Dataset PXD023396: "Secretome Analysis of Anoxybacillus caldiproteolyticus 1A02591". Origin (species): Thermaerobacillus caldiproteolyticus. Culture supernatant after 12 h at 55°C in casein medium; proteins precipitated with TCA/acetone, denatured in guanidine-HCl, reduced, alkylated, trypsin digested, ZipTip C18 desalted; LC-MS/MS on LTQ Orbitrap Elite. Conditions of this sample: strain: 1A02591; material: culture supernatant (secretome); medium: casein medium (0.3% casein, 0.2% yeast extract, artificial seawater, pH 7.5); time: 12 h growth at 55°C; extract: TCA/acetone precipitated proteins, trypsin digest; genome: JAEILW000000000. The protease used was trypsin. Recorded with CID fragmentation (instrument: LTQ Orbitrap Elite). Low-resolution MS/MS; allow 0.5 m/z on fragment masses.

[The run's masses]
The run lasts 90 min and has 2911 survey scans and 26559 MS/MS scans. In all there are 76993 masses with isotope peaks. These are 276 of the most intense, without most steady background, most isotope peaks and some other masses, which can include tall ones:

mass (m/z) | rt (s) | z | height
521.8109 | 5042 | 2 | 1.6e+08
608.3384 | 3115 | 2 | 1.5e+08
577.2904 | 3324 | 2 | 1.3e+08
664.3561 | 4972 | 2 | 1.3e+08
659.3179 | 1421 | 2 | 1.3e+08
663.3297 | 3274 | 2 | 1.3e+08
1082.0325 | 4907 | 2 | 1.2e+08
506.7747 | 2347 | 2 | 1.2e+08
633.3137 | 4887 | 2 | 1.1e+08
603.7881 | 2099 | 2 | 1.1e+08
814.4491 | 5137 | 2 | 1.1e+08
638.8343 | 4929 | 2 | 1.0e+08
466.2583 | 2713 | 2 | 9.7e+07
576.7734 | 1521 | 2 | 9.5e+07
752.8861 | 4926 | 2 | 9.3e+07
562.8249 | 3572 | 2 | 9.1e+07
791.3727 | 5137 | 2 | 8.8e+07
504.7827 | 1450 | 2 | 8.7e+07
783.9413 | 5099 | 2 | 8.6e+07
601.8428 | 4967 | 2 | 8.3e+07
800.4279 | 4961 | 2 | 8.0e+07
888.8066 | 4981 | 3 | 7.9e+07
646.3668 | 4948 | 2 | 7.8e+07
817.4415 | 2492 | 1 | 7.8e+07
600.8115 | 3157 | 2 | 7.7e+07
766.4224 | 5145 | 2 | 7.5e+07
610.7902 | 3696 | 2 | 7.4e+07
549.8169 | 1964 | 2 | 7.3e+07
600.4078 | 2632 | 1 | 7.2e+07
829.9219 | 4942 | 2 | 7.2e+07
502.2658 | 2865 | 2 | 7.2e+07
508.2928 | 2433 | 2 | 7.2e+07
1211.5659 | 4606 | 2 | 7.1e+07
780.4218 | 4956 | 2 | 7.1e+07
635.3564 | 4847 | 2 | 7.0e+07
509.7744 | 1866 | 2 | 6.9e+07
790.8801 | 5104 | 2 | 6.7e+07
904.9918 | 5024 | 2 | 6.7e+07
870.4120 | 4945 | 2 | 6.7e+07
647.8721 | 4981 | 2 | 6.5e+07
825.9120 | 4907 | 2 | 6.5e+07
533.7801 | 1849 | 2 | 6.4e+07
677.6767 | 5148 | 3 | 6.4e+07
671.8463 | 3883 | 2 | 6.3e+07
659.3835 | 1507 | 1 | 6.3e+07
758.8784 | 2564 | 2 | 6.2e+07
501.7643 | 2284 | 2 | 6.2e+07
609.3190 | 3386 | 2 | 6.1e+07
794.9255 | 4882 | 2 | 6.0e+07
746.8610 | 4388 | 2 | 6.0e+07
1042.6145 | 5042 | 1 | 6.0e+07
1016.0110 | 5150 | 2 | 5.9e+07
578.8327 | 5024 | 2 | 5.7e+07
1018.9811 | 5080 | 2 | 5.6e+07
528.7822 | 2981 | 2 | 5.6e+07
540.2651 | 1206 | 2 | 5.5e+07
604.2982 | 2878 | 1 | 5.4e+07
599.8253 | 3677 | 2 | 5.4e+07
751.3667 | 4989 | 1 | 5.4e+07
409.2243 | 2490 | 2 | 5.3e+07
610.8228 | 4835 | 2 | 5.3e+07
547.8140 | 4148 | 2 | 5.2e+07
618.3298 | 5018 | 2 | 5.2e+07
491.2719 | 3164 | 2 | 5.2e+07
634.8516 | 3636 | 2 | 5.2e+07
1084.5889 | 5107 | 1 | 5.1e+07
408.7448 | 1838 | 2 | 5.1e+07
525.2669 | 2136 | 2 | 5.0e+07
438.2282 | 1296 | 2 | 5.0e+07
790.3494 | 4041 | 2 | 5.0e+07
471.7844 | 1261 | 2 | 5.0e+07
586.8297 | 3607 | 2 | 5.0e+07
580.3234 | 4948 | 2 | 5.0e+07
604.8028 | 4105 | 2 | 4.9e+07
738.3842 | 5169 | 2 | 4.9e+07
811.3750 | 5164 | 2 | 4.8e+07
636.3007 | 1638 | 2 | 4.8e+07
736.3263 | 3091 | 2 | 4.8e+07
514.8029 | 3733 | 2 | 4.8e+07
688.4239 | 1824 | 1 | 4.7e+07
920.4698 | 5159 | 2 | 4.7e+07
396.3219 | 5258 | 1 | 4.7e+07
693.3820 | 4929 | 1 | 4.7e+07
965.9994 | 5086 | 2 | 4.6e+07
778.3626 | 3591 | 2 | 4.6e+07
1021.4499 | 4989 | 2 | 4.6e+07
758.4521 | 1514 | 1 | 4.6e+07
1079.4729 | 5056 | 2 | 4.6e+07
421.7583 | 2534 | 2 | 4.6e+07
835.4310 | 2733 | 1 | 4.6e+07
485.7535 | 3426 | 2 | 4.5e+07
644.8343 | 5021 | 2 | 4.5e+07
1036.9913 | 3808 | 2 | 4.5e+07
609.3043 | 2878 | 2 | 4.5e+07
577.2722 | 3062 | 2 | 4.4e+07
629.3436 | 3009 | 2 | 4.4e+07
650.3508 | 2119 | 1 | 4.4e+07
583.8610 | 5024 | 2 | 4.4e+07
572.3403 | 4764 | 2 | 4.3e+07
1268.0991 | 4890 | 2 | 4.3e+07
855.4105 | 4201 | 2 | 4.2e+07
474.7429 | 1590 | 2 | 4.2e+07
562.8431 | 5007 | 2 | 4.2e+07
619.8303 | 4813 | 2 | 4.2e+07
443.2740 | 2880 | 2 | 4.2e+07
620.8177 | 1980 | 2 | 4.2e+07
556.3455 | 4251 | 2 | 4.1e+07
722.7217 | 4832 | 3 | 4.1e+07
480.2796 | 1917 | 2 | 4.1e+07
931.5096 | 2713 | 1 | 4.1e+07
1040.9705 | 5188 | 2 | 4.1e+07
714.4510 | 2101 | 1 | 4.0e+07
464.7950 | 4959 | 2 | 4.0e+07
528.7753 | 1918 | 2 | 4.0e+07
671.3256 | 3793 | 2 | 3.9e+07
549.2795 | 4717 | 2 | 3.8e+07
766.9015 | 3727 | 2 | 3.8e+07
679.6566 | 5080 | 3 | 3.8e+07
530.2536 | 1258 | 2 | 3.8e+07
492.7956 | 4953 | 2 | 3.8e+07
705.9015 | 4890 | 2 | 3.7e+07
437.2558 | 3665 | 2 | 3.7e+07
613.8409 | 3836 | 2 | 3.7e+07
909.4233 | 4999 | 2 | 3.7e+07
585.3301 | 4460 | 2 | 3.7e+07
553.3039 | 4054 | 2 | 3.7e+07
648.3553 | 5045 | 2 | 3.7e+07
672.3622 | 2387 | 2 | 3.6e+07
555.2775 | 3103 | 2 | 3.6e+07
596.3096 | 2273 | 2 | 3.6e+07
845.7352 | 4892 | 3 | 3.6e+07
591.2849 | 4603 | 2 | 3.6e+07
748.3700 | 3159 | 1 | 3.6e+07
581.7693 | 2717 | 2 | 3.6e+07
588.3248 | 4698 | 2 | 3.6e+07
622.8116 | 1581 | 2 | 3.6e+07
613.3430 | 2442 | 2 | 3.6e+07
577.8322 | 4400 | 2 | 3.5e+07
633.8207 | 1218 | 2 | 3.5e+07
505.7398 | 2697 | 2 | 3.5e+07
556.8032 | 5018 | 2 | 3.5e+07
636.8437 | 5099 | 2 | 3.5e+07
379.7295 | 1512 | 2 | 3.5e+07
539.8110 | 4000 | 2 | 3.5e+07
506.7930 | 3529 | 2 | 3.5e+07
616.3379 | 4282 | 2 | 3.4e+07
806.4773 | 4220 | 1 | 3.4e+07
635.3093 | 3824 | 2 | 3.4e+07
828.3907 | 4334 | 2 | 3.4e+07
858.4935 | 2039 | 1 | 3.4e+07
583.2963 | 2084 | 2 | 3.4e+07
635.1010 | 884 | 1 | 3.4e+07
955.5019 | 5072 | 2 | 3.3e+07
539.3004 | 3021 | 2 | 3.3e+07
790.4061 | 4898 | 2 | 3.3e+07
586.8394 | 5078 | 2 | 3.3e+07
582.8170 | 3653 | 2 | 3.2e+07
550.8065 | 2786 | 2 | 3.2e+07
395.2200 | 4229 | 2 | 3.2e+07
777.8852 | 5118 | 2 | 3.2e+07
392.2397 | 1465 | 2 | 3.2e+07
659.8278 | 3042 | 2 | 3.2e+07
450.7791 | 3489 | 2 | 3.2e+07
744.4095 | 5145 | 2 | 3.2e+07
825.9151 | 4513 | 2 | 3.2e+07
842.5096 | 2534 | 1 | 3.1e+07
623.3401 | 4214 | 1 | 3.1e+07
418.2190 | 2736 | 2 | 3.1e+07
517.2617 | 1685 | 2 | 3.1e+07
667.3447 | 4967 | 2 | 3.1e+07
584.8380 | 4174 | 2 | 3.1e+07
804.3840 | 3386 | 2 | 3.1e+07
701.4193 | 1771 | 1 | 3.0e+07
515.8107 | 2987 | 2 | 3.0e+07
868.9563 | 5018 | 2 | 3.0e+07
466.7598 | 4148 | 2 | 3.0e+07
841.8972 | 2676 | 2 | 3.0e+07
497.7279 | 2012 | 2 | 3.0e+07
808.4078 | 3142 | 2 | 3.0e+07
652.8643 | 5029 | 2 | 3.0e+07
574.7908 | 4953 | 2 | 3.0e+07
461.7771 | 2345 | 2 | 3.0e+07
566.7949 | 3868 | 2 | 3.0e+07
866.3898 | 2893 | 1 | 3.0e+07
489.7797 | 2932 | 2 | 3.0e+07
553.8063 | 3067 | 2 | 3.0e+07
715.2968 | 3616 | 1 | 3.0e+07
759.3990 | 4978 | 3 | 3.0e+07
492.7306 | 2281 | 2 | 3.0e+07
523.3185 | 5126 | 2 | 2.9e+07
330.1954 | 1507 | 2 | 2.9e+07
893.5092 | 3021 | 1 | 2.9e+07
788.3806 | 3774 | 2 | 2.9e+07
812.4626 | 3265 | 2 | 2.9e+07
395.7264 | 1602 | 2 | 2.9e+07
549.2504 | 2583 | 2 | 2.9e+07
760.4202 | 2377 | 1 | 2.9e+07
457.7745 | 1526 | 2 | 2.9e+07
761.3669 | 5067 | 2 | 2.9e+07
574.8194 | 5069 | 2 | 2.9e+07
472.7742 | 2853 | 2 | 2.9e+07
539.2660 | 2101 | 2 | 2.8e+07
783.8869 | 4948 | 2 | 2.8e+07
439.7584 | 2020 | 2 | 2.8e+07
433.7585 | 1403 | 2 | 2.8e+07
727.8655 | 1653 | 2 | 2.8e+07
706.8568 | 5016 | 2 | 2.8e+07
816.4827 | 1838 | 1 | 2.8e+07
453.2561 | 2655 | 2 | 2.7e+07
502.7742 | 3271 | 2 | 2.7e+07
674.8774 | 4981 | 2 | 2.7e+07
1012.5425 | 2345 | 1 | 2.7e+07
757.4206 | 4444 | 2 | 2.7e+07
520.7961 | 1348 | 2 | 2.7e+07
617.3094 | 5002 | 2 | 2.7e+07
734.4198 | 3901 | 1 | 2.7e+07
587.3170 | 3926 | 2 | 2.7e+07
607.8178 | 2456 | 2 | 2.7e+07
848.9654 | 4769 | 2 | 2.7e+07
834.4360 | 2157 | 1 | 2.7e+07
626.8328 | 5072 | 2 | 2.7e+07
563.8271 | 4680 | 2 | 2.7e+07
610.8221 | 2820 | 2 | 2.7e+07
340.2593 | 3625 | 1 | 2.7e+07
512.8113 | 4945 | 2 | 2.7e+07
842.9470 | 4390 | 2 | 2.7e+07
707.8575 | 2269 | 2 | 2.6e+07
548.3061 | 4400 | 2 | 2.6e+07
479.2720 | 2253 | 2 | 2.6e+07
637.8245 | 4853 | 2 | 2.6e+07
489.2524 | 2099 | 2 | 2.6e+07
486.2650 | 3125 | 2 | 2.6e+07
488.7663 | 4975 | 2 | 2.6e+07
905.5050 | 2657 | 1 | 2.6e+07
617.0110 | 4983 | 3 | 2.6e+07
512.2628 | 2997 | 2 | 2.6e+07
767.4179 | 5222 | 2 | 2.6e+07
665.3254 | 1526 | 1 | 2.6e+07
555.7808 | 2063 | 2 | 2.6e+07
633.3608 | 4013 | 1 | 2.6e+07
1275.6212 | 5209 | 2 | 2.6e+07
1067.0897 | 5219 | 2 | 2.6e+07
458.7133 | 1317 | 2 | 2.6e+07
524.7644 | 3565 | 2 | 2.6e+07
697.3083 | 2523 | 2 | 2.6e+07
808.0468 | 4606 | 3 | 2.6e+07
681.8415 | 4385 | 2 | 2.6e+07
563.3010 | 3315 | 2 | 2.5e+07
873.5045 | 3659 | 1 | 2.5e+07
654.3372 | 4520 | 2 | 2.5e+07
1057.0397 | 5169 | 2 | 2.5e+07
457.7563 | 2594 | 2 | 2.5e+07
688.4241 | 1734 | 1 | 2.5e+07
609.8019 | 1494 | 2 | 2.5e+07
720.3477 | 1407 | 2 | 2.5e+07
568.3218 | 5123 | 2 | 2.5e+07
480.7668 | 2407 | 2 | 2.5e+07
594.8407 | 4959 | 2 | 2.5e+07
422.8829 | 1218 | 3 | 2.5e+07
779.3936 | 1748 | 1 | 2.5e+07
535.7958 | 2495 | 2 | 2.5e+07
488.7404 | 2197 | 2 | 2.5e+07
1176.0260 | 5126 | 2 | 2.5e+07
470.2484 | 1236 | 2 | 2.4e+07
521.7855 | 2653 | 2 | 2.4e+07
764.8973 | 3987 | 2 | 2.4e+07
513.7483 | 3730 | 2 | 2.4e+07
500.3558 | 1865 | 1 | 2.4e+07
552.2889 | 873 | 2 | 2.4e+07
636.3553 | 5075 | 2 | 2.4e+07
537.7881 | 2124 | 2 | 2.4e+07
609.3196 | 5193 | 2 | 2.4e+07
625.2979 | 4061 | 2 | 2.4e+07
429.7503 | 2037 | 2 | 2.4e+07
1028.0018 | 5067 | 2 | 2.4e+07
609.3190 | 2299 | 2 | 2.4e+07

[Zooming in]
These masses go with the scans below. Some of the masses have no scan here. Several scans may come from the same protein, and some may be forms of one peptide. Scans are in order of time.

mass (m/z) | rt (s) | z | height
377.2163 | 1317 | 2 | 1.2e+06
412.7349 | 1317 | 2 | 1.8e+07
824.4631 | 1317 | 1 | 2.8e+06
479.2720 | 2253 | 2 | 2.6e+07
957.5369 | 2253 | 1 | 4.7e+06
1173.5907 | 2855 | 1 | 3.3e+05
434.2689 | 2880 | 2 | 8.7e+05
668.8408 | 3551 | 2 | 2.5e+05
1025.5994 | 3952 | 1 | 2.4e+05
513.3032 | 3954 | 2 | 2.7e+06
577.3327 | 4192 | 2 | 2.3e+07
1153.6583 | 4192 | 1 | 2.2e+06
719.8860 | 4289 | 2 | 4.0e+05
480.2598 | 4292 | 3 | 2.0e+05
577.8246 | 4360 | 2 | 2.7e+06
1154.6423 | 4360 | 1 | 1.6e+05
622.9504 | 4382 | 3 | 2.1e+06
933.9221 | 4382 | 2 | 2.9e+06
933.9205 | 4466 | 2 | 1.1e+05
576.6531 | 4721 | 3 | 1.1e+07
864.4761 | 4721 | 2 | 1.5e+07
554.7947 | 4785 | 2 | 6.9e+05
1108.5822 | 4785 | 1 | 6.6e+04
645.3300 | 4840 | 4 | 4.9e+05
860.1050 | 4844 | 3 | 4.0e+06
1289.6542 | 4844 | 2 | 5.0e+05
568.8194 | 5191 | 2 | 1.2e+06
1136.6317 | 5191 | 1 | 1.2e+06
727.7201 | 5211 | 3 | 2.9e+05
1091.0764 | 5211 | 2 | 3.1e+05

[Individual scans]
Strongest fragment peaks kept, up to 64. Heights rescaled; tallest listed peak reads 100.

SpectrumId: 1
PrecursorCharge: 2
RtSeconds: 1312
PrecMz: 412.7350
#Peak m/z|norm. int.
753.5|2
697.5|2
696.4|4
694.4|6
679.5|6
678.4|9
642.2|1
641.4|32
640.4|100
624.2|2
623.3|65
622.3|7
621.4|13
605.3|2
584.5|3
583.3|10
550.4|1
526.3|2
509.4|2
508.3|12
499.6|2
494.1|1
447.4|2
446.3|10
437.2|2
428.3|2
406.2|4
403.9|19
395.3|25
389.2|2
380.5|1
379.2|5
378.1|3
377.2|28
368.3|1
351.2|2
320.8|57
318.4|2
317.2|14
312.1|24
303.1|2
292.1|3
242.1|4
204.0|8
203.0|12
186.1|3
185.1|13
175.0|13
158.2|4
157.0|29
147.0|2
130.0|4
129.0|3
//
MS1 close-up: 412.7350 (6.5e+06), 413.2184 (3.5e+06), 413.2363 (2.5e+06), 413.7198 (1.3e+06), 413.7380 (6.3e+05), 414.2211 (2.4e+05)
Top candidate: ALGHEIGK
Reliability: 0.99
Protein: Phosphoglycerate kinase (pgk, A0A7W0C0J8, Thermaerobacillus caldiproteolyticus)
Fragment annotation:
mz,ion
130.0,y1-NH3
147.0,y1
157.0,a2
185.1,b2
242.1,b3
317.2,y3
320.8,y6²⁺
377.2,y7²⁺
379.2,b4
403.9,parent-H2O²⁺
428.3,y4-H2O
446.3,y4
447.4,y4 M+1
508.3,b5
509.4,b5 M+1
583.3,y5
584.5,y5 M+1
621.4,b6
623.3,y6-NH3
624.2,y6-NH3 M+1
640.4,y6
641.4,y6 M+1
678.4,b7
753.5,y7

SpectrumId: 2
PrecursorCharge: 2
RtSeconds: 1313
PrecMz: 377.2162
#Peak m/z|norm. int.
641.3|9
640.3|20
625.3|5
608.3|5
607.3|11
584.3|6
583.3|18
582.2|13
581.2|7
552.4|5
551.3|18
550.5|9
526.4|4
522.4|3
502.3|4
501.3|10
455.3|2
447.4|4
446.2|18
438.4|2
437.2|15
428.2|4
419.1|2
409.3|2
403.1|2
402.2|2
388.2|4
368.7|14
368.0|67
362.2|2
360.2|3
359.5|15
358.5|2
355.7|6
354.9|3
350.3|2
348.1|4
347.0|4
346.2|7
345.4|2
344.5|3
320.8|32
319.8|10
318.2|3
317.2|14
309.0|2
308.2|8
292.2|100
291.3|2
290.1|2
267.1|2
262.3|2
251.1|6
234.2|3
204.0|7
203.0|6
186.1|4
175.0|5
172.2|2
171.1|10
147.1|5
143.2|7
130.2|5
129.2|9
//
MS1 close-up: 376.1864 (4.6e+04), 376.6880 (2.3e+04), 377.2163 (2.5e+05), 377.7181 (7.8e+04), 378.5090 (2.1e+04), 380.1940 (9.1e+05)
Against scan 1, the neutral mass is about 71.04 Da lighter. The two peak together, so the shorter may have broken off the longer in the ion source. Recurring here: that scan's y1, y3, y4, y5, y6 and y6²⁺. Shifted by that mass: that scan's b3 to 171.1 (b2 here), b4 to 308.2 (b3 here), b5 to 437.2 (b4 here), b7 to 607.3 (b6 here).
Top candidate: LGHEIGK
Reliability: 0.99
Protein: Phosphoglycerate kinase (pgk, A0A7W0C0J8, Thermaerobacillus caldiproteolyticus)
Fragment annotation:
mz,ion
147.1,y1
171.1,b2
186.1,y2-H2O
204.0,y2
290.1,b3-H2O
292.2,y5²⁺
308.2,b3
317.2,y3
320.8,y6²⁺
368.0,parent-H2O²⁺
419.1,b4-H2O
428.2,y4-H2O
437.2,b4
446.2,y4
447.4,y4 M+1
583.3,y5
584.3,y5 M+1
607.3,b6
608.3,b6 M+1
640.3,y6
641.3,y6 M+1

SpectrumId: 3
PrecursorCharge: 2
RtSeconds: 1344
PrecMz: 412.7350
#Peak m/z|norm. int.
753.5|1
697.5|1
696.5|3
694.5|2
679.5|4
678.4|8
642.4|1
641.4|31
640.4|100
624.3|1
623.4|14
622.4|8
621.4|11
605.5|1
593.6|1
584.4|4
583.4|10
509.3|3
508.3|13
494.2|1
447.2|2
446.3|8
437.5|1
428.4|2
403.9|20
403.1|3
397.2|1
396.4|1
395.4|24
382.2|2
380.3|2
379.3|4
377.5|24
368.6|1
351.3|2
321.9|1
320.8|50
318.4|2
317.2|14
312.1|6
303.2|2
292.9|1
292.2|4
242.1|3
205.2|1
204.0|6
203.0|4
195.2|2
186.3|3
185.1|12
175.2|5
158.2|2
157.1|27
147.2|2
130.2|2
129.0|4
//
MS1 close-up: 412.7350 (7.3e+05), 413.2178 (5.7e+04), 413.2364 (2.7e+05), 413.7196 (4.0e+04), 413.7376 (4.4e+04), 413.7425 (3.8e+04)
The same precursor as scan 1. The peaks in common include that scan's b6, b7, y3, y4, y5, y6, y6²⁺ and y7²⁺.
Top candidate: ALGHEIGK
Reliability: 0.99
Protein: Phosphoglycerate kinase (pgk, A0A7W0C0J8, Thermaerobacillus caldiproteolyticus)
Fragment annotation:
mz,ion
157.1,a2
185.1,b2
204.0,y2
242.1,b3
292.2,y5²⁺
317.2,y3
320.8,y6²⁺
351.3,a4
377.5,y7²⁺
379.3,b4
403.9,parent-H2O²⁺
428.4,y4-H2O
446.3,y4
447.2,y4 M+1
508.3,b5
509.3,b5 M+1
583.4,y5
584.4,y5 M+1
621.4,b6
623.4,y6-NH3
624.3,y6-NH3 M+1
640.4,y6
641.4,y6 M+1
678.4,b7
679.5,b7 M+1

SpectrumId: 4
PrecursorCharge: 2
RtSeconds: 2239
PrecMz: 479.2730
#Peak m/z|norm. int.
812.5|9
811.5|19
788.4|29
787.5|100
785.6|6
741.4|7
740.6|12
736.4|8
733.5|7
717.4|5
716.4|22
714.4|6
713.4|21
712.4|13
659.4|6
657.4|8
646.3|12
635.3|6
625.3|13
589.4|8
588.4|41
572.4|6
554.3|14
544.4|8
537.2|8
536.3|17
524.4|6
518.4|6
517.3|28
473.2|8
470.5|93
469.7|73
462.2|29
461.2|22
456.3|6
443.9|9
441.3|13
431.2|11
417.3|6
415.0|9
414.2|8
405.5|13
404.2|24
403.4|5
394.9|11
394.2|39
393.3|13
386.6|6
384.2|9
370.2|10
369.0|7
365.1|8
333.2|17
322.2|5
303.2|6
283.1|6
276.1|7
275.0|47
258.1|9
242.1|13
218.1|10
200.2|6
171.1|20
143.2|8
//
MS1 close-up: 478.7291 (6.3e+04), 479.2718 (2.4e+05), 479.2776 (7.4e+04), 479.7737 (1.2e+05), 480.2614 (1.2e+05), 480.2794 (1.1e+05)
Top candidate: AVAQALADAK
Reliability: 0.99
Protein: Phosphoglycerate kinase (pgk, A0A7W0C0J8, Thermaerobacillus caldiproteolyticus)
Fragment annotation:
mz,ion
143.2,a2
171.1,b2
200.2,y2-H2O
218.1,y2
242.1,b3
333.2,y3
370.2,b4
394.2,y8²⁺
404.2,y4
441.3,b5
443.9,y9²⁺
470.5,parent-H2O²⁺
517.3,y5
518.4,y5 M+1
536.3,b6-H2O
537.2,b6-H2O M+1
554.3,b6
588.4,y6
589.4,y6 M+1
625.3,b7
712.4,a8
716.4,y7
717.4,y7 M+1
787.5,y8
788.4,y8 M+1
811.5,b9
812.5,b9 M+1

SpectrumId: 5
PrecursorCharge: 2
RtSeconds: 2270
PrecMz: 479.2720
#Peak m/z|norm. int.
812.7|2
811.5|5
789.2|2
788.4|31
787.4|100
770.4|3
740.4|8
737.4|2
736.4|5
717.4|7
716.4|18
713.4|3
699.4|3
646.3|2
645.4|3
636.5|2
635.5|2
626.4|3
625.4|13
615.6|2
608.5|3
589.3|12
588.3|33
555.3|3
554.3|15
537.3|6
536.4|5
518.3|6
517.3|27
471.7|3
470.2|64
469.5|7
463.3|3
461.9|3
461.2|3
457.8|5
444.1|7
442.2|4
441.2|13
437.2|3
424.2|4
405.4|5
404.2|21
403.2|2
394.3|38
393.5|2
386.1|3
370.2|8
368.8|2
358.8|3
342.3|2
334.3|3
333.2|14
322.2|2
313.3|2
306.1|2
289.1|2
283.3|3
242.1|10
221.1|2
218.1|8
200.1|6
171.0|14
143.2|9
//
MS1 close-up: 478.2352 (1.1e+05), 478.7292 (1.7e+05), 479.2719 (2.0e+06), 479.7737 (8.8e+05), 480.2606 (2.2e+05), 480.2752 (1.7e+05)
The same precursor as scan 4. Shared peaks include scan 4's y2, y3, y4, y5, y6, y7, y8 and y8²⁺.
Top candidate: AVAQALADAK
Reliability: 0.99
Protein: Phosphoglycerate kinase (pgk, A0A7W0C0J8, Thermaerobacillus caldiproteolyticus)
Fragment annotation:
mz,ion
143.2,a2
171.0,b2
218.1,y2
242.1,b3
333.2,y3
370.2,b4
394.3,y8²⁺
404.2,y4
405.4,y4 M+1
424.2,b5-NH3
441.2,b5
442.2,b5 M+1
470.2,parent-H2O²⁺
517.3,y5
518.3,y5 M+1
536.4,b6-H2O
537.3,b6-NH3
554.3,b6
555.3,b6 M+1
588.3,y6
589.3,y6 M+1
625.4,b7
626.4,b7 M+1
699.4,y7-NH3
716.4,y7
717.4,y7 M+1
740.4,b8
770.4,y8-NH3
787.4,y8
788.4,y8 M+1
811.5,b9
812.7,b9 M+1

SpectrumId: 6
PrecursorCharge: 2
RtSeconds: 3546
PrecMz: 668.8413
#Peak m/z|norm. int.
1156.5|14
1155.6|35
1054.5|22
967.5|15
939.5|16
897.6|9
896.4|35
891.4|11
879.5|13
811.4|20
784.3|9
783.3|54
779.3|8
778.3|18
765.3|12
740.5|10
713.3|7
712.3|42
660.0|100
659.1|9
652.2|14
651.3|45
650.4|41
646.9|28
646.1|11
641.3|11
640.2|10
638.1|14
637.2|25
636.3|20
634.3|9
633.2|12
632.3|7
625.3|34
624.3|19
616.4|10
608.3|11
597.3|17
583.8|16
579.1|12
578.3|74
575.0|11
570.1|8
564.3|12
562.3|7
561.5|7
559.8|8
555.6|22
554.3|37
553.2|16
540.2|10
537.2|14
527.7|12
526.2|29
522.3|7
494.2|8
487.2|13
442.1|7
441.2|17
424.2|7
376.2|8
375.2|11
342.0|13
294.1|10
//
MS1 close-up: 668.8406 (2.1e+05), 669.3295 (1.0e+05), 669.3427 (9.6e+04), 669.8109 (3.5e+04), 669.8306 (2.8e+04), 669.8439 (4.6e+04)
Relative to scan 4, this peptide measures about 379.14 Da heavier. Shared peaks include that scan's b5, b6, b7 and b9. Shifted by that mass: scan 4's y2 to 597.3 (y5 here), y3 to 712.3 (y6 here), y4 to 783.3 (y7 here), y5 to 896.4 (y8 here), y6 to 967.5 (y9 here).
Top candidate: AVAQALADAKDTY
Reliability: 0.99
Protein: Phosphoglycerate kinase (pgk, A0A7W0C0J8, Thermaerobacillus caldiproteolyticus)
Fragment annotation:
mz,ion
424.2,b5-NH3
441.2,b5
526.2,y4
537.2,b6-NH3
554.3,b6
578.3,b12²⁺
583.8,y11²⁺
597.3,y5
608.3,b7-NH3
625.3,b7
633.2,y12²⁺
660.0,parent-H2O²⁺
712.3,y6
713.3,y6 M+1
740.5,b8
765.3,y7-H2O
783.3,y7
784.3,y7 M+1
811.4,b9
896.4,y8
897.6,y8 M+1
939.5,b10
967.5,y9
1054.5,b11
1155.6,b12
1156.5,b12 M+1

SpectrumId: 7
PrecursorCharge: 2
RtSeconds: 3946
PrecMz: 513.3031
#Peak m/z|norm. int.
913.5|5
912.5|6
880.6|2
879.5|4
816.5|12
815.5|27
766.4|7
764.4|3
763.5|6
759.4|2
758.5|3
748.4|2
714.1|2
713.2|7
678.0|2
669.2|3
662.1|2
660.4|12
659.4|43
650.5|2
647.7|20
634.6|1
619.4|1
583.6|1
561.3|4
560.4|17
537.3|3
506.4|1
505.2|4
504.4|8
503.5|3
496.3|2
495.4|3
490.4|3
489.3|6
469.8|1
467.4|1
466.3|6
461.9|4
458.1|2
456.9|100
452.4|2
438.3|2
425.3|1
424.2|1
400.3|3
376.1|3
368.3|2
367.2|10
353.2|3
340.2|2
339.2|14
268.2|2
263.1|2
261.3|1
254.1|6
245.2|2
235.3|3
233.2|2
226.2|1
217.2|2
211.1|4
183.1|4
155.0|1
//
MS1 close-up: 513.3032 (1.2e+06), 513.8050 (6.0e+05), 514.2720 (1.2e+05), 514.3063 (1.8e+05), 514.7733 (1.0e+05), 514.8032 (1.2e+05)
Top candidate: LPGVVALNDK
Reliability: 0.99
Protein: Phosphoglycerate kinase (pgk, A0A7W0C0J8, Thermaerobacillus caldiproteolyticus)
Fragment annotation:
mz,ion
183.1,a2
211.1,b2
268.2,b3
339.2,a4
367.2,b4
368.3,b4 M+1
376.1,y3
438.3,a5
456.9,y9²⁺
466.3,b5
467.4,b5 M+1
489.3,y4
504.4,parent-H2O²⁺
537.3,b6
560.4,y5
561.3,y5 M+1
659.4,y6
660.4,y6 M+1
758.5,y7
759.4,y7 M+1
815.5,y8
816.5,y8 M+1
879.5,b9
880.6,b9 M+1
912.5,y9

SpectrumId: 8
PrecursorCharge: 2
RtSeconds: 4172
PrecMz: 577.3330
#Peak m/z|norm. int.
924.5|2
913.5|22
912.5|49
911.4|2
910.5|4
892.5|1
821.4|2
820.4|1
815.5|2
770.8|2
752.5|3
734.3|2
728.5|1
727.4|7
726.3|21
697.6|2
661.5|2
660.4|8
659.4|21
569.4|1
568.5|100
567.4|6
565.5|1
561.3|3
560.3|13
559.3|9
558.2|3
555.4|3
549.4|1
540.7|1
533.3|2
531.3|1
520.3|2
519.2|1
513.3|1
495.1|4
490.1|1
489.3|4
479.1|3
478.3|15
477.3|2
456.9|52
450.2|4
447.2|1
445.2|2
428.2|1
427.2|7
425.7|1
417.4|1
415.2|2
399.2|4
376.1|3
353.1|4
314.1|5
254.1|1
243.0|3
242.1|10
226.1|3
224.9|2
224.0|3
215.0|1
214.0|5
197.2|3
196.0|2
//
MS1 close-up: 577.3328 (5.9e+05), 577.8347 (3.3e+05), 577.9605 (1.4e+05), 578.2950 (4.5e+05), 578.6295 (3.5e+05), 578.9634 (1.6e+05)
Compared with scan 7, the neutral mass is about 128.06 Da heavier. The peaks in common include that scan's y3, y4, y5, y6, y9 and y9²⁺.
Top candidate: QLPGVVALNDK
Reliability: 0.99
Protein: Phosphoglycerate kinase (pgk, A0A7W0C0J8, Thermaerobacillus caldiproteolyticus)
Fragment annotation:
mz,ion
224.0,b2-H2O
242.1,b2
376.1,y3
456.9,y9²⁺
478.3,b5-NH3
479.1,b5-NH3 M+1
489.3,y4
490.1,y4 M+1
560.3,y5
561.3,y5 M+1
568.5,parent-H2O²⁺
659.4,y6
660.4,y6 M+1
912.5,y9
913.5,y9 M+1

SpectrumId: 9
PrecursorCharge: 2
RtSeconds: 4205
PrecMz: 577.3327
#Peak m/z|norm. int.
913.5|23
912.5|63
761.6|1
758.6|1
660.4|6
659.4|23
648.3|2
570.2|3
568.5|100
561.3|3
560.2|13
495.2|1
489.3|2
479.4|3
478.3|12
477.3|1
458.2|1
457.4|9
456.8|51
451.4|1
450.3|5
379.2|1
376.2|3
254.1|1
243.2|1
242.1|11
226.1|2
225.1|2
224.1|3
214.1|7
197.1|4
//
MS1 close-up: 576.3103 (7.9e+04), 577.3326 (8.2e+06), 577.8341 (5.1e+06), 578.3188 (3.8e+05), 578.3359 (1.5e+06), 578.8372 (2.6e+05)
The same precursor as scan 8. The peaks in common include scan 8's b2, y3, y4, y5, y6, y9 and y9²⁺.
Top candidate: QLPGVVALNDK
Reliability: 0.99
Protein: Phosphoglycerate kinase (pgk, A0A7W0C0J8, Thermaerobacillus caldiproteolyticus)
Fragment annotation:
mz,ion
214.1,a2
224.1,b2-H2O
242.1,b2
376.2,y3
379.2,b4-NH3
456.8,y9²⁺
478.3,b5-NH3
479.4,b5-NH3 M+1
489.3,y4
495.2,b5
560.2,y5
561.3,y5 M+1
568.5,parent-H2O²⁺
648.3,b7-NH3
659.4,y6
660.4,y6 M+1
912.5,y9
913.5,y9 M+1

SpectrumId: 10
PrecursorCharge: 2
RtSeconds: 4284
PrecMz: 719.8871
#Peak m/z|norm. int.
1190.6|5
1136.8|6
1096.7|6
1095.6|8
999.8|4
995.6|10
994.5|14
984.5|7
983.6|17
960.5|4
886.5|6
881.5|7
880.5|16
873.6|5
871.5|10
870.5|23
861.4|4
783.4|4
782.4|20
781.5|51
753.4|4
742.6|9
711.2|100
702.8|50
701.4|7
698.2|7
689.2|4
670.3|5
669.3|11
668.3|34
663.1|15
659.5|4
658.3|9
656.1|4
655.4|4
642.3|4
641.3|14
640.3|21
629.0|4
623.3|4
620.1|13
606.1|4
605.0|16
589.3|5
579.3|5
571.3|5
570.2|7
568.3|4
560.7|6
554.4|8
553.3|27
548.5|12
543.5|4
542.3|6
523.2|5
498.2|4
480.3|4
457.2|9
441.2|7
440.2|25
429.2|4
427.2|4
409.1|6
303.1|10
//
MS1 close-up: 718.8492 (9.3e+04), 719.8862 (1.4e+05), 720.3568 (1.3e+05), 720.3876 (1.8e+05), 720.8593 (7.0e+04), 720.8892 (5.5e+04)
Top candidate: ETLTNVLDIHQR
Reliability: 0.99
Protein: Acetyl-coenzyme A carboxylase carboxyl transferase subunit beta (accD, A0A7V9Z497, Thermaerobacillus caldiproteolyticus)
Fragment annotation:
mz,ion
303.1,y2
427.2,b4-H2O
440.2,y3
441.2,y3 M+1
542.3,b5-NH3
548.5,y9²⁺
553.3,y4
554.4,y4 M+1
605.0,y10²⁺
640.3,b6-H2O
655.4,y11²⁺
658.3,b6
668.3,y5
669.3,y5 M+1
711.2,parent-H2O²⁺
753.4,b7-H2O
781.5,y6
782.4,y6 M+1
880.5,y7
881.5,y7 M+1
886.5,b8
994.5,y8
995.6,y8 M+1
1095.6,y9
1096.7,y9 M+1
1190.6,y10-H2O

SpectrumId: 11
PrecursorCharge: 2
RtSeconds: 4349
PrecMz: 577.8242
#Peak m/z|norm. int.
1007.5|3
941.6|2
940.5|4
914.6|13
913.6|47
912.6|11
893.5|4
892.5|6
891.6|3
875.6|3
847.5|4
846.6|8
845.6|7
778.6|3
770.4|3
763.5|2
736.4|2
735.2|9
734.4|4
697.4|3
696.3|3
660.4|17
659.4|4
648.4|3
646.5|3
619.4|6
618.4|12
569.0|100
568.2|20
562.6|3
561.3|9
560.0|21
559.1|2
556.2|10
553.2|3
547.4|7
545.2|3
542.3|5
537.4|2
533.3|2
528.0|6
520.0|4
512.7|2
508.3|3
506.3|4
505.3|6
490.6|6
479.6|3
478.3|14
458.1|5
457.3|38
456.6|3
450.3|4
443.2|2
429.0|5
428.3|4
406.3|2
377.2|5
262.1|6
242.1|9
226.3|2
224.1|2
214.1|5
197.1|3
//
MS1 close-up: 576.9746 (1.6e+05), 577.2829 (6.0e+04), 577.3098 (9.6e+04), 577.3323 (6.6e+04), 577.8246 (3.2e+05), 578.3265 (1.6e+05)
Top candidate: QLPGVVALN[+0.9840]DK
Reliability: 0.95
Protein: Phosphoglycerate kinase (pgk, A0A7W0C0J8, Thermaerobacillus caldiproteolyticus)
Fragment annotation:
mz,ion
214.1,a2
224.1,b2-H2O
242.1,b2
262.1,y2
377.2,y3
457.3,y9²⁺
478.3,b5-NH3
561.3,y5
569.0,parent-H2O²⁺
648.4,b7-NH3
660.4,y6
778.6,b8
875.6,b9-H2O
913.6,y9
914.6,y9 M+1

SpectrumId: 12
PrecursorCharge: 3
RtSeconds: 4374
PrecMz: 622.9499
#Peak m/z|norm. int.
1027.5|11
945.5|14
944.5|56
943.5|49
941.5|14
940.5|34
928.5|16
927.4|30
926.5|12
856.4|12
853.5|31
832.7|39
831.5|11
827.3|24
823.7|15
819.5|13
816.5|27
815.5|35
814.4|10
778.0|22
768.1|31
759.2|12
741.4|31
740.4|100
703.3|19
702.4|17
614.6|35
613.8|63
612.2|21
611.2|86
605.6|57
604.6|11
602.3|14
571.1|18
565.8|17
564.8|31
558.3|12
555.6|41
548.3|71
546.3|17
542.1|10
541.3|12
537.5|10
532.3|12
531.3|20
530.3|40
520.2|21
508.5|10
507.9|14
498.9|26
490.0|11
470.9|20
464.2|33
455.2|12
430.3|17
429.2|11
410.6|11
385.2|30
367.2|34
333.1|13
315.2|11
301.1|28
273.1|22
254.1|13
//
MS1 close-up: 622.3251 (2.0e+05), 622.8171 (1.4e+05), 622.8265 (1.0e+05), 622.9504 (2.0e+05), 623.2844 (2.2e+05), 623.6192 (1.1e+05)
Top candidate: MDHISTGGGASLEFMEGK
Reliability: 0.90
Protein: Phosphoglycerate kinase (pgk, A0A7W0C0J8, Thermaerobacillus caldiproteolyticus)
Fragment annotation:
mz,ion
315.2,y3-H2O
333.1,y3
455.2,b10-H2O²⁺
464.2,y4
470.9,y8²⁺
498.9,b11-H2O²⁺
507.9,b11²⁺
611.2,y5
612.2,y5 M+1
702.4,b14²⁺
740.4,y6
741.4,y6 M+1
768.1,b15²⁺
832.7,b16²⁺
853.5,y7
856.4,b9
927.4,b10
928.5,b10 M+1
940.5,y8
941.5,y8 M+1

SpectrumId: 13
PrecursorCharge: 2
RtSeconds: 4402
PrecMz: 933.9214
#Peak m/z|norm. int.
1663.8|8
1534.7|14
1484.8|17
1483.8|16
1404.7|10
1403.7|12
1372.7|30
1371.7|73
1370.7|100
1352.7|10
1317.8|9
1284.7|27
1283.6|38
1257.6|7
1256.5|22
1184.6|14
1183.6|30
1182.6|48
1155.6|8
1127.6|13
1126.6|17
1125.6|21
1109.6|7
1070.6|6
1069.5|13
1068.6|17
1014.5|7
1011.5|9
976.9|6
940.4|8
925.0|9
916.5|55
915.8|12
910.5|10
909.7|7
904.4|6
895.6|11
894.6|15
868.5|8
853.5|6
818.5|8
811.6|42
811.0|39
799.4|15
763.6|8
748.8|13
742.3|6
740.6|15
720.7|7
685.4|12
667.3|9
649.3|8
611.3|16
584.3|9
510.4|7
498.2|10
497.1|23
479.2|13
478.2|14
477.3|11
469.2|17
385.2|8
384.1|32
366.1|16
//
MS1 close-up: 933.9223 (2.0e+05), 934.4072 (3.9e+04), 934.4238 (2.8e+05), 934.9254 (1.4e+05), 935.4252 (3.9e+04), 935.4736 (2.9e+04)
Same neutral mass as scan 12, in a different charge state and at about the same time. The peaks in common include scan 12's y5, y7 and y8.
Top candidate: MDHISTGGGASLEFMEGK
Reliability: 0.99
Protein: Phosphoglycerate kinase (pgk, A0A7W0C0J8, Thermaerobacillus caldiproteolyticus)
Fragment annotation:
mz,ion
366.1,b3-H2O
384.1,b3
385.2,b3 M+1
469.2,a4
497.1,b4
498.2,b4 M+1
584.3,b5
611.3,y5
667.3,b6-H2O
685.4,b6
742.3,b7
799.4,b8
811.0,y16²⁺
853.5,y7
868.5,y17²⁺
925.0,parent-H2O²⁺
940.4,y8
1011.5,y9
1014.5,b11
1068.6,y10
1069.5,y10 M+1
1109.6,b12-H2O
1125.6,y11
1126.6,y11 M+1
1182.6,y12
1183.6,y12 M+1
1256.5,b13
1257.6,b13 M+1
1283.6,y13
1284.7,y13 M+1
1352.7,y14-H2O
1370.7,y14
1371.7,y14 M+1
1403.7,b14
1404.7,b14 M+1
1483.8,y15
1484.8,y15 M+1
1534.7,b15
1663.8,b16

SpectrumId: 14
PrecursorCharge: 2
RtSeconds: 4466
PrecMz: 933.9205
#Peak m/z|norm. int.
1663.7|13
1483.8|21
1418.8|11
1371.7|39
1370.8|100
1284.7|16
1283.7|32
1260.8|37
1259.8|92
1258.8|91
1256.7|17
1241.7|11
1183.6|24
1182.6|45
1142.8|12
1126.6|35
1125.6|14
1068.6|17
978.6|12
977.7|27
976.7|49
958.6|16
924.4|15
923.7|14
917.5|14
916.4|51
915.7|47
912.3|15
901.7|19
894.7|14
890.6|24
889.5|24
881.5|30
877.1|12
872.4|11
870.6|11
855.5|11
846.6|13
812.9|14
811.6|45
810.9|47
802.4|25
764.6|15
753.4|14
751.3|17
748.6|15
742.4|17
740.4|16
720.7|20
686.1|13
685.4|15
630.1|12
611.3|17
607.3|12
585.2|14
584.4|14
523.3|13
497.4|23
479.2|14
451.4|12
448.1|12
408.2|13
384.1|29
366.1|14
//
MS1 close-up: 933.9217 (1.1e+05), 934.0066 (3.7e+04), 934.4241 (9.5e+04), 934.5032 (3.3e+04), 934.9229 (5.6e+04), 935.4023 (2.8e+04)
Same precursor as scan 13. Shared peaks include that scan's y5, y10, y11, y12, y13, y14, y15 and y16²⁺.
Top candidate: MDHISTGGGASLEFMEGK
Reliability: 0.99
Protein: Phosphoglycerate kinase (pgk, A0A7W0C0J8, Thermaerobacillus caldiproteolyticus)
Fragment annotation:
mz,ion
366.1,b3-H2O
384.1,b3
479.2,b4-H2O
497.4,b4
584.4,b5
611.3,y5
685.4,b6
686.1,y14²⁺
740.4,y6
742.4,b7
810.9,y16²⁺
1068.6,y10
1125.6,y11
1182.6,y12
1183.6,y12 M+1
1256.7,b13
1283.7,y13
1284.7,y13 M+1
1370.8,y14
1371.7,y14 M+1
1483.8,y15
1663.7,b16

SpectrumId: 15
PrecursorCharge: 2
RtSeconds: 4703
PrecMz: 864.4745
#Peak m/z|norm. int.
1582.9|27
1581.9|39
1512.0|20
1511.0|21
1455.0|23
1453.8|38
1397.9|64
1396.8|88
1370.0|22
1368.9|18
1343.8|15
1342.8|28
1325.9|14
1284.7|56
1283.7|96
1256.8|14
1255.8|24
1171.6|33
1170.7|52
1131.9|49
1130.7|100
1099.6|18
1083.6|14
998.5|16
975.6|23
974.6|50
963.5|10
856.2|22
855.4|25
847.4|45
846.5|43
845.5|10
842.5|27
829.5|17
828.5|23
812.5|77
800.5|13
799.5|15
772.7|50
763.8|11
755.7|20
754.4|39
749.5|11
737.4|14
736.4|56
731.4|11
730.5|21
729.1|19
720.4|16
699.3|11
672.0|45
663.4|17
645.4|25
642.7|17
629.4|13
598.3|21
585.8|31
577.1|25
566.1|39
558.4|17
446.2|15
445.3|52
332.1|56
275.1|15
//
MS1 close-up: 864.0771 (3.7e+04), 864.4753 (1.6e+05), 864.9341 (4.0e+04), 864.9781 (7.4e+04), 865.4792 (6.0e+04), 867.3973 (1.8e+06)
Top candidate: ALSNPDRPFTAIIGGAK
Reliability: 0.99
Protein: Phosphoglycerate kinase (pgk, A0A7W0C0J8, Thermaerobacillus caldiproteolyticus)
Fragment annotation:
mz,ion
275.1,y3
332.1,y4
445.3,y5
446.2,y5 M+1
558.4,y6
566.1,y11²⁺
585.8,b11²⁺
598.3,b6
629.4,y7
672.0,y13²⁺
729.1,y14²⁺
730.5,y8
731.4,y8 M+1
736.4,b7-H2O
754.4,b7
772.7,y15²⁺
855.4,parent-H2O²⁺
974.6,y10
975.6,y10 M+1
998.5,b9
1099.6,b10
1130.7,y11
1131.9,y11 M+1
1170.7,b11
1171.6,b11 M+1
1255.8,a12
1283.7,b12
1284.7,b12 M+1
1342.8,y13
1343.8,y13 M+1
1396.8,b13
1397.9,b13 M+1
1453.8,b14
1455.0,b14 M+1
1581.9,b16
1582.9,b16 M+1

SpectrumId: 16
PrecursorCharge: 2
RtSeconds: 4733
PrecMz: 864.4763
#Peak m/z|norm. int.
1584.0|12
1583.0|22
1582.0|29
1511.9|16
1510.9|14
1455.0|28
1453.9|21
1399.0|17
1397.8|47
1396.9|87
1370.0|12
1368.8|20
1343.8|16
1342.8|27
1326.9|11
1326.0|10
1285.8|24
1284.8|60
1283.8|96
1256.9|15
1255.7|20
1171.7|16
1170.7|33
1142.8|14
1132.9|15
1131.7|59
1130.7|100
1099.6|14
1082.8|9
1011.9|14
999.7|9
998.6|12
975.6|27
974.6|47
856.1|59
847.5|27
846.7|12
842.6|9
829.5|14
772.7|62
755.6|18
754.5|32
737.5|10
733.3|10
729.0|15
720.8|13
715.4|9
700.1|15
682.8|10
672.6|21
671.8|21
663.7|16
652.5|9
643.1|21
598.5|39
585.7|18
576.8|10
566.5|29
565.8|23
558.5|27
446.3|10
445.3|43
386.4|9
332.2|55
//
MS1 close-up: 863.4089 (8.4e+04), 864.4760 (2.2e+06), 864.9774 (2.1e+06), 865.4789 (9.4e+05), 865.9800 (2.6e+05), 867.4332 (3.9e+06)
The same precursor as scan 15 and at about the same time. The peaks in common include that scan's y4, y5, y6, y10, y11, y13, y14²⁺ and y15²⁺.
Top candidate: ALSNPDRPFTAIIGGAK
Reliability: 0.99
Protein: Phosphoglycerate kinase (pgk, A0A7W0C0J8, Thermaerobacillus caldiproteolyticus)
Fragment annotation:
mz,ion
332.2,y4
386.4,b4
445.3,y5
446.3,y5 M+1
558.5,y6
598.5,b6
729.0,y14²⁺
737.5,b7-NH3
754.5,b7
755.6,b7 M+1
772.7,y15²⁺
974.6,y10
975.6,y10 M+1
998.6,b9
999.7,b9 M+1
1099.6,b10
1130.7,y11
1131.7,y11 M+1
1170.7,b11
1171.7,b11 M+1
1255.7,a12
1283.8,b12
1284.8,b12 M+1
1342.8,y13
1343.8,y13 M+1
1368.8,a13
1396.9,b13
1397.8,b13 M+1
1453.9,b14
1510.9,b15
1511.9,b15 M+1
1582.0,b16
1583.0,b16 M+1

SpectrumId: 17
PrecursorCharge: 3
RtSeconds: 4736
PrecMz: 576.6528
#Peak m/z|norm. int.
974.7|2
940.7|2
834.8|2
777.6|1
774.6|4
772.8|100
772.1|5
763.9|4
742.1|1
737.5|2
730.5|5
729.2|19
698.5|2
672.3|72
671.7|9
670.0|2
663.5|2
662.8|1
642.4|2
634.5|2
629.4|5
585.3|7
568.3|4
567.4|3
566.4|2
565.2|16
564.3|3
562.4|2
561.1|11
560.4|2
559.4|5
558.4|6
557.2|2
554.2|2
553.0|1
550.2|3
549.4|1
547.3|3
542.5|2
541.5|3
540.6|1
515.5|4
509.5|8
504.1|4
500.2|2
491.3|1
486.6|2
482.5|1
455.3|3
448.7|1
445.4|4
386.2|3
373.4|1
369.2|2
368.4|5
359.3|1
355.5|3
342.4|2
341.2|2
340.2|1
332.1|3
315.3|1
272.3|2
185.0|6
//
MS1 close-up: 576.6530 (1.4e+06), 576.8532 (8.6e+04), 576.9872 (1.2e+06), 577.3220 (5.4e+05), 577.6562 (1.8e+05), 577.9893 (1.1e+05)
Same neutral mass as scan 16, in a different charge state and at about the same time. Shared peaks include that scan's b4, y4, y5, y6, y10, y14²⁺ and y15²⁺.
Top candidate: ALSNPDRPFTAIIGGAK
Reliability: 0.99
Protein: Phosphoglycerate kinase (pgk, A0A7W0C0J8, Thermaerobacillus caldiproteolyticus)
Fragment annotation:
mz,ion
332.1,y4
386.2,b4
445.4,y5
455.3,a5
550.2,b10²⁺
558.4,y6
629.4,y7
642.4,b12²⁺
672.3,y13²⁺
729.2,y14²⁺
730.5,y8
772.8,y15²⁺
974.7,y10

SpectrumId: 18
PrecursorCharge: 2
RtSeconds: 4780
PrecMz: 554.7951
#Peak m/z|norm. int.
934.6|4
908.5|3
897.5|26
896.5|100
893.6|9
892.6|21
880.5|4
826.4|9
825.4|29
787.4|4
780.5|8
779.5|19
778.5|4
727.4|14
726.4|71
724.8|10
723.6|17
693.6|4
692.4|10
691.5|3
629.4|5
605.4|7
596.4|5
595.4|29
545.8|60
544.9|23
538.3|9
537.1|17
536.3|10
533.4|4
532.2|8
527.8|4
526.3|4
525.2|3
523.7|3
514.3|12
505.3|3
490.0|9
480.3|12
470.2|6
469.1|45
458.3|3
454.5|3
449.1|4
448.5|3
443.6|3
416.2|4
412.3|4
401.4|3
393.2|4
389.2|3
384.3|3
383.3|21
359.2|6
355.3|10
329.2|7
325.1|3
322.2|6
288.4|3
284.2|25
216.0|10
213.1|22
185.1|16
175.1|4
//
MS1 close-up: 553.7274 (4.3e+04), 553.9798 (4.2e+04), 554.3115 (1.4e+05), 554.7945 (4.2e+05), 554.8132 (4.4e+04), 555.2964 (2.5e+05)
Top candidate: VIAVMDSAFR
Reliability: 0.99
Protein: Acetyl-coenzyme A carboxylase carboxyl transferase subunit beta (accD, A0A7V9Z497, Thermaerobacillus caldiproteolyticus)
Fragment annotation:
mz,ion
175.1,y1
185.1,a2
213.1,b2
284.2,b3
322.2,y2
355.3,a4
383.3,b4
384.3,b4 M+1
393.2,y3
480.3,y4
505.3,y9²⁺
514.3,b5
545.8,parent-H2O²⁺
595.4,y5
596.4,y5 M+1
629.4,b6
726.4,y6
727.4,y6 M+1
787.4,b8
825.4,y7
826.4,y7 M+1
896.5,y8
897.5,y8 M+1
934.6,b9

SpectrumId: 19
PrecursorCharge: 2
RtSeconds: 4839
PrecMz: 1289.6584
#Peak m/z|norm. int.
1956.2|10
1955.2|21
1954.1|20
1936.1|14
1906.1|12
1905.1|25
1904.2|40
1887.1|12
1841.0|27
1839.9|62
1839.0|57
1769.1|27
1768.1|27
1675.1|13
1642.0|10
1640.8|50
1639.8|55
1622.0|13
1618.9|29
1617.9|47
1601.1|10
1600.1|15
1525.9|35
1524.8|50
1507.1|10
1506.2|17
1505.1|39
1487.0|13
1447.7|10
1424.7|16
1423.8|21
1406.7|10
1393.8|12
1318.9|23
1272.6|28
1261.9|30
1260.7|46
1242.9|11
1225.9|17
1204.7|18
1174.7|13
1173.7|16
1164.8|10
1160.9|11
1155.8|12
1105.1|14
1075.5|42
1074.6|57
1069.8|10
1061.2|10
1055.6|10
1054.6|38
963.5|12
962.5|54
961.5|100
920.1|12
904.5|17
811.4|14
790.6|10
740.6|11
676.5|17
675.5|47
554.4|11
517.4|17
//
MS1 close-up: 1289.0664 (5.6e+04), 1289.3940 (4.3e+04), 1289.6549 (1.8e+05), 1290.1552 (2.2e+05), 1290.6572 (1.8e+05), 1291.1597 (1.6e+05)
Relative to scan 6, this peptide measures about 1241.63 Da heavier. The peaks in common include scan 6's b6, b8, b9, b11 and b12. Moved by the same mass, divided by the ion's charge: that scan's y4 to 1768.1 (y18 here), y5 to 1839.0 (y19 here), y6 to 1954.1 (y20 here), y11²⁺ to 1204.7 (y25²⁺ here).
Top candidate: AVAQALADAKDTYSVIGGGDSAAAVEK
Reliability: 0.99
Protein: Phosphoglycerate kinase (pgk, A0A7W0C0J8, Thermaerobacillus caldiproteolyticus)
Fragment annotation:
mz,ion
517.4,y5
554.4,b6
675.5,y7
676.5,y7 M+1
740.6,b8
790.6,y8
811.4,b9
904.5,y10
920.1,y19²⁺
961.5,y11
962.5,y11 M+1
1054.6,b11
1055.6,b11 M+1
1069.8,y22²⁺
1074.6,y12
1075.5,y12 M+1
1105.1,y23²⁺
1155.8,b12
1173.7,y13
1174.7,y13 M+1
1204.7,y25²⁺
1260.7,y14
1261.9,y14 M+1
1406.7,y15-NH3
1423.8,y15
1424.7,y15 M+1
1524.8,y16
1525.9,y16 M+1
1617.9,b16
1618.9,b16 M+1
1639.8,y17
1640.8,y17 M+1
1768.1,y18
1769.1,y18 M+1
1839.0,y19
1839.9,y19 M+1
1904.2,b20
1905.1,b20 M+1
1954.1,y20
1955.2,y20 M+1

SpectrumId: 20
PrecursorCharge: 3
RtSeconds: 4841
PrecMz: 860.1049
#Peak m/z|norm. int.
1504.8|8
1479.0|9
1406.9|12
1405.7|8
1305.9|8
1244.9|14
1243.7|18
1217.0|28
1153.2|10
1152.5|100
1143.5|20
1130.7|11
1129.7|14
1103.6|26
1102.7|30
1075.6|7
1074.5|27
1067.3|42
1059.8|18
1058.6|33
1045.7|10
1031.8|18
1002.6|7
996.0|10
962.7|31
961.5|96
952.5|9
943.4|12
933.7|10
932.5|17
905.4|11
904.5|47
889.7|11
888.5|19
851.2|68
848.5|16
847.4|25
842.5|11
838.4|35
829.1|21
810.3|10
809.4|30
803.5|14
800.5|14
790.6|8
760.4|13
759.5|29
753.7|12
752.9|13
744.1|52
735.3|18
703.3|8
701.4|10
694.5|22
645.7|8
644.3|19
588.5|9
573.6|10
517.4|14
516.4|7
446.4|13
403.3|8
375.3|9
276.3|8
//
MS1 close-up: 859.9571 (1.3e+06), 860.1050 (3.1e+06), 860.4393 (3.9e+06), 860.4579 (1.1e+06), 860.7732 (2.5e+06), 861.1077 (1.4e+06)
Same neutral mass as scan 19, at another charge and at about the same time. The peaks in common include that scan's y5, y8, y10, y11 and y12.
Top candidate: AVAQALADAKDTYSVIGGGDSAAAVEK
Reliability: 0.99
Protein: Phosphoglycerate kinase (pgk, A0A7W0C0J8, Thermaerobacillus caldiproteolyticus)
Fragment annotation:
mz,ion
276.3,y2
375.3,y3
446.4,y4
517.4,y5
588.5,y6
694.5,b14-H2O²⁺
744.1,b15-H2O²⁺
752.9,b15²⁺
790.6,y8
800.5,b16-H2O²⁺
809.4,b16²⁺
829.1,b17-H2O²⁺
838.4,b17²⁺
847.4,y9
848.5,y9 M+1
904.5,y10
905.4,y10 M+1
943.4,y11-H2O or b20-H2O²⁺
952.5,b20²⁺
961.5,y11
962.7,y11 M+1
996.0,b21²⁺
1031.8,b22²⁺
1067.3,b23²⁺
1074.5,y12
1075.6,y12 M+1
1102.7,b24²⁺
1152.5,b25²⁺
1217.0,b26²⁺
1405.7,b14
1504.8,b15

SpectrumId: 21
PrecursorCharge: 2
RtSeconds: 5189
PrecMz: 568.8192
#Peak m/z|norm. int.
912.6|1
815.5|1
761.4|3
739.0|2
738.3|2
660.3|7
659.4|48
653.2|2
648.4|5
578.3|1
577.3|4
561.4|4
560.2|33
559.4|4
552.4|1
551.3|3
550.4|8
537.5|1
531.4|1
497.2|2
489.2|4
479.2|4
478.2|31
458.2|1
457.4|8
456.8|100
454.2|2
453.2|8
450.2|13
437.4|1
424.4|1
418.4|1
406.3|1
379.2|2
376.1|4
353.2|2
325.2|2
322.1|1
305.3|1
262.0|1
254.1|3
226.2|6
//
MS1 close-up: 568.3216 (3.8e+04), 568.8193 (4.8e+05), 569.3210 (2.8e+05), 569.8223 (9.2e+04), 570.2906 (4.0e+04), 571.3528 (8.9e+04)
Against scan 9, this peptide measures about 17.03 Da lighter. Recurring here: scan 9's y3, y4, y5, y6 and y9²⁺. Moved by the same mass: scan 9's b5 to 478.2.
Top candidate: [-17.0265]-QLPGVVALNDK
Reliability: 0.99
Protein: Phosphoglycerate kinase (pgk, A0A7W0C0J8, Thermaerobacillus caldiproteolyticus)
Fragment annotation:
mz,ion
376.1,y3
379.2,b4
450.2,a5
456.8,y9²⁺
478.2,b5
479.2,b5 M+1
489.2,y4
559.4,b6-H2O
560.2,y5
561.4,y5 M+1
577.3,b6
578.3,b6 M+1
648.4,b7
659.4,y6
660.3,y6 M+1
761.4,b8

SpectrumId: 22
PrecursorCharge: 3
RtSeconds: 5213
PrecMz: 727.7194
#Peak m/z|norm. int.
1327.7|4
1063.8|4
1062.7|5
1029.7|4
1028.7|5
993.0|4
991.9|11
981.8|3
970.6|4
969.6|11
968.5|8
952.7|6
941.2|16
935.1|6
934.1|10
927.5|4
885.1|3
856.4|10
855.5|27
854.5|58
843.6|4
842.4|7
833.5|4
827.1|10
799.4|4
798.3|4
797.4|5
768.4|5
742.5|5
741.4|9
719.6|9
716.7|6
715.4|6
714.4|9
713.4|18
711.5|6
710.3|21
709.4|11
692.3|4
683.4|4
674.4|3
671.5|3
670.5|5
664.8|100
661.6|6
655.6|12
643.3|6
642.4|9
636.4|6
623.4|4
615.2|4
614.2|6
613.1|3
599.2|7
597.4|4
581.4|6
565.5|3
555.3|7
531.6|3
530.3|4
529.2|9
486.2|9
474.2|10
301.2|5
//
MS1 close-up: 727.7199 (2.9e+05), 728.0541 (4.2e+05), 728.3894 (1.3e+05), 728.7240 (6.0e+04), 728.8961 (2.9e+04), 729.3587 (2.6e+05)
Top candidate: KVVDIDAIPSDWEALDIGPK
Reliability: 0.99
Protein: Phosphoglycerate kinase (pgk, A0A7W0C0J8, Thermaerobacillus caldiproteolyticus)
Fragment annotation:
mz,ion
301.2,y3
529.2,y5
530.3,y5 M+1
555.3,b5
642.4,y6
664.8,y12²⁺
713.4,y7
714.4,y7 M+1
741.4,b7
742.5,b7 M+1
827.1,b15²⁺
842.4,y8
843.6,y8 M+1
854.5,b8
855.5,b8 M+1
941.2,b17²⁺
969.6,b18²⁺
1327.7,y12

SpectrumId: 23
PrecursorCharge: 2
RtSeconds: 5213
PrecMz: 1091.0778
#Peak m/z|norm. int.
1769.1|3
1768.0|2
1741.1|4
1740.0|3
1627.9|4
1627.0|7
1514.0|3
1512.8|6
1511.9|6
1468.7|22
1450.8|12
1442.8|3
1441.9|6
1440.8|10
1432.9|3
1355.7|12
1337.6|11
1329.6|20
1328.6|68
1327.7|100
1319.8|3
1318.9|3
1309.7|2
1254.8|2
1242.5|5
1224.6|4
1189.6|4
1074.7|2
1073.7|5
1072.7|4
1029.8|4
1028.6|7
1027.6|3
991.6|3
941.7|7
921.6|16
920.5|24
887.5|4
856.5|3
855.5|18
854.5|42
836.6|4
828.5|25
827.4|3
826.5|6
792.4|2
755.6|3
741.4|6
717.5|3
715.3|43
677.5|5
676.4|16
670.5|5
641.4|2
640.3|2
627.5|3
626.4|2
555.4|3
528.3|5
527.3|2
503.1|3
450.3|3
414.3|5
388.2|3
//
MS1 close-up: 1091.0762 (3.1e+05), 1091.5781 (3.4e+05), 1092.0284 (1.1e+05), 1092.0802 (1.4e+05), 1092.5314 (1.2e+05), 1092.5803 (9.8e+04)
Same neutral mass as scan 22, in a different charge state and at about the same time. The peaks in common include that scan's b5, b7, b8 and y12.
Top candidate: KVVDIDAIPSDWEALDIGPK
Reliability: 0.90
Protein: Phosphoglycerate kinase (pgk, A0A7W0C0J8, Thermaerobacillus caldiproteolyticus)
Fragment annotation:
mz,ion
555.4,b5
670.5,b6
741.4,b7
826.5,a8
836.6,b8-H2O
854.5,b8
855.5,b8 M+1
1028.6,y9
1309.7,y12-H2O
1327.7,y12
1328.6,y12 M+1
1440.8,y13
1441.9,y13 M+1
1450.8,b13-H2O
1468.7,b13
1768.0,b16

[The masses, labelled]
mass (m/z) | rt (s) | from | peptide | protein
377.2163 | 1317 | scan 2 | LGHEIGK | pgk
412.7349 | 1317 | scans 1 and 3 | ALGHEIGK | pgk
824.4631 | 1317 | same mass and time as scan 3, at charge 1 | ALGHEIGK | pgk
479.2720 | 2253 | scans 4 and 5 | AVAQALADAK | pgk
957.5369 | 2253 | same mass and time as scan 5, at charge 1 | AVAQALADAK | pgk
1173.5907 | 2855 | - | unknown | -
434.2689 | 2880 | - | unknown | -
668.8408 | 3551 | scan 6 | AVAQALADAKDTY | pgk
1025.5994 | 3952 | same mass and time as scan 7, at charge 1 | LPGVVALNDK | pgk
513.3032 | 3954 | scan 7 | LPGVVALNDK | pgk
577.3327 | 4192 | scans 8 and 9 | QLPGVVALNDK | pgk
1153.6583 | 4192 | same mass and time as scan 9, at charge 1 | QLPGVVALNDK | pgk
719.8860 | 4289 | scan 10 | ETLTNVLDIHQR | accD
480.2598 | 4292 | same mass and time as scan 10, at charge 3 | ETLTNVLDIHQR | accD
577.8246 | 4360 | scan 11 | QLPGVVALN[+0.9840]DK | pgk
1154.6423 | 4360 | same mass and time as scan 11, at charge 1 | QLPGVVALN[+0.9840]DK | pgk
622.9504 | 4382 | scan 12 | MDHISTGGGASLEFMEGK | pgk
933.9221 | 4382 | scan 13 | MDHISTGGGASLEFMEGK | pgk
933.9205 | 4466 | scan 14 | MDHISTGGGASLEFMEGK | pgk
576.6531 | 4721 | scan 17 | ALSNPDRPFTAIIGGAK | pgk
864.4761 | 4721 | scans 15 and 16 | ALSNPDRPFTAIIGGAK | pgk
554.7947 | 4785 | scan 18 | VIAVMDSAFR | accD
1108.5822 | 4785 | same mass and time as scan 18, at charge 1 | VIAVMDSAFR | accD
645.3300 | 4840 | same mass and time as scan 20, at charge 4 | AVAQALADAKDTYSVIGGGDSAAAVEK | pgk
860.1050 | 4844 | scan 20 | AVAQALADAKDTYSVIGGGDSAAAVEK | pgk
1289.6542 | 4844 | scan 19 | AVAQALADAKDTYSVIGGGDSAAAVEK | pgk
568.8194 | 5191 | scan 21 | [-17.0265]-QLPGVVALNDK | pgk
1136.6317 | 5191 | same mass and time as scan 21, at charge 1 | [-17.0265]-QLPGVVALNDK | pgk
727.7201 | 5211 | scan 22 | KVVDIDAIPSDWEALDIGPK | pgk
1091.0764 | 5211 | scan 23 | KVVDIDAIPSDWEALDIGPK | pgk

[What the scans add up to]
- Scans 1, 2, 3, 4, 5, 6, 7, 8, 9, 11, 12, 13, 14, 15, 16, 17, 19, 20, 21, 22 and 23: 10 peptides of Phosphoglycerate kinase (pgk, A0A7W0C0J8, Thermaerobacillus caldiproteolyticus). These scans cover residues 181-197, 228-235, 279-298, 333-359 and 366-394 of its 394 residues.
- Scans 10 and 18: 2 peptides of Acetyl-coenzyme A carboxylase carboxyl transferase subunit beta (accD, A0A7V9Z497, Thermaerobacillus caldiproteolyticus). These scans cover residues 123-132 and 270-281 of its 290 residues.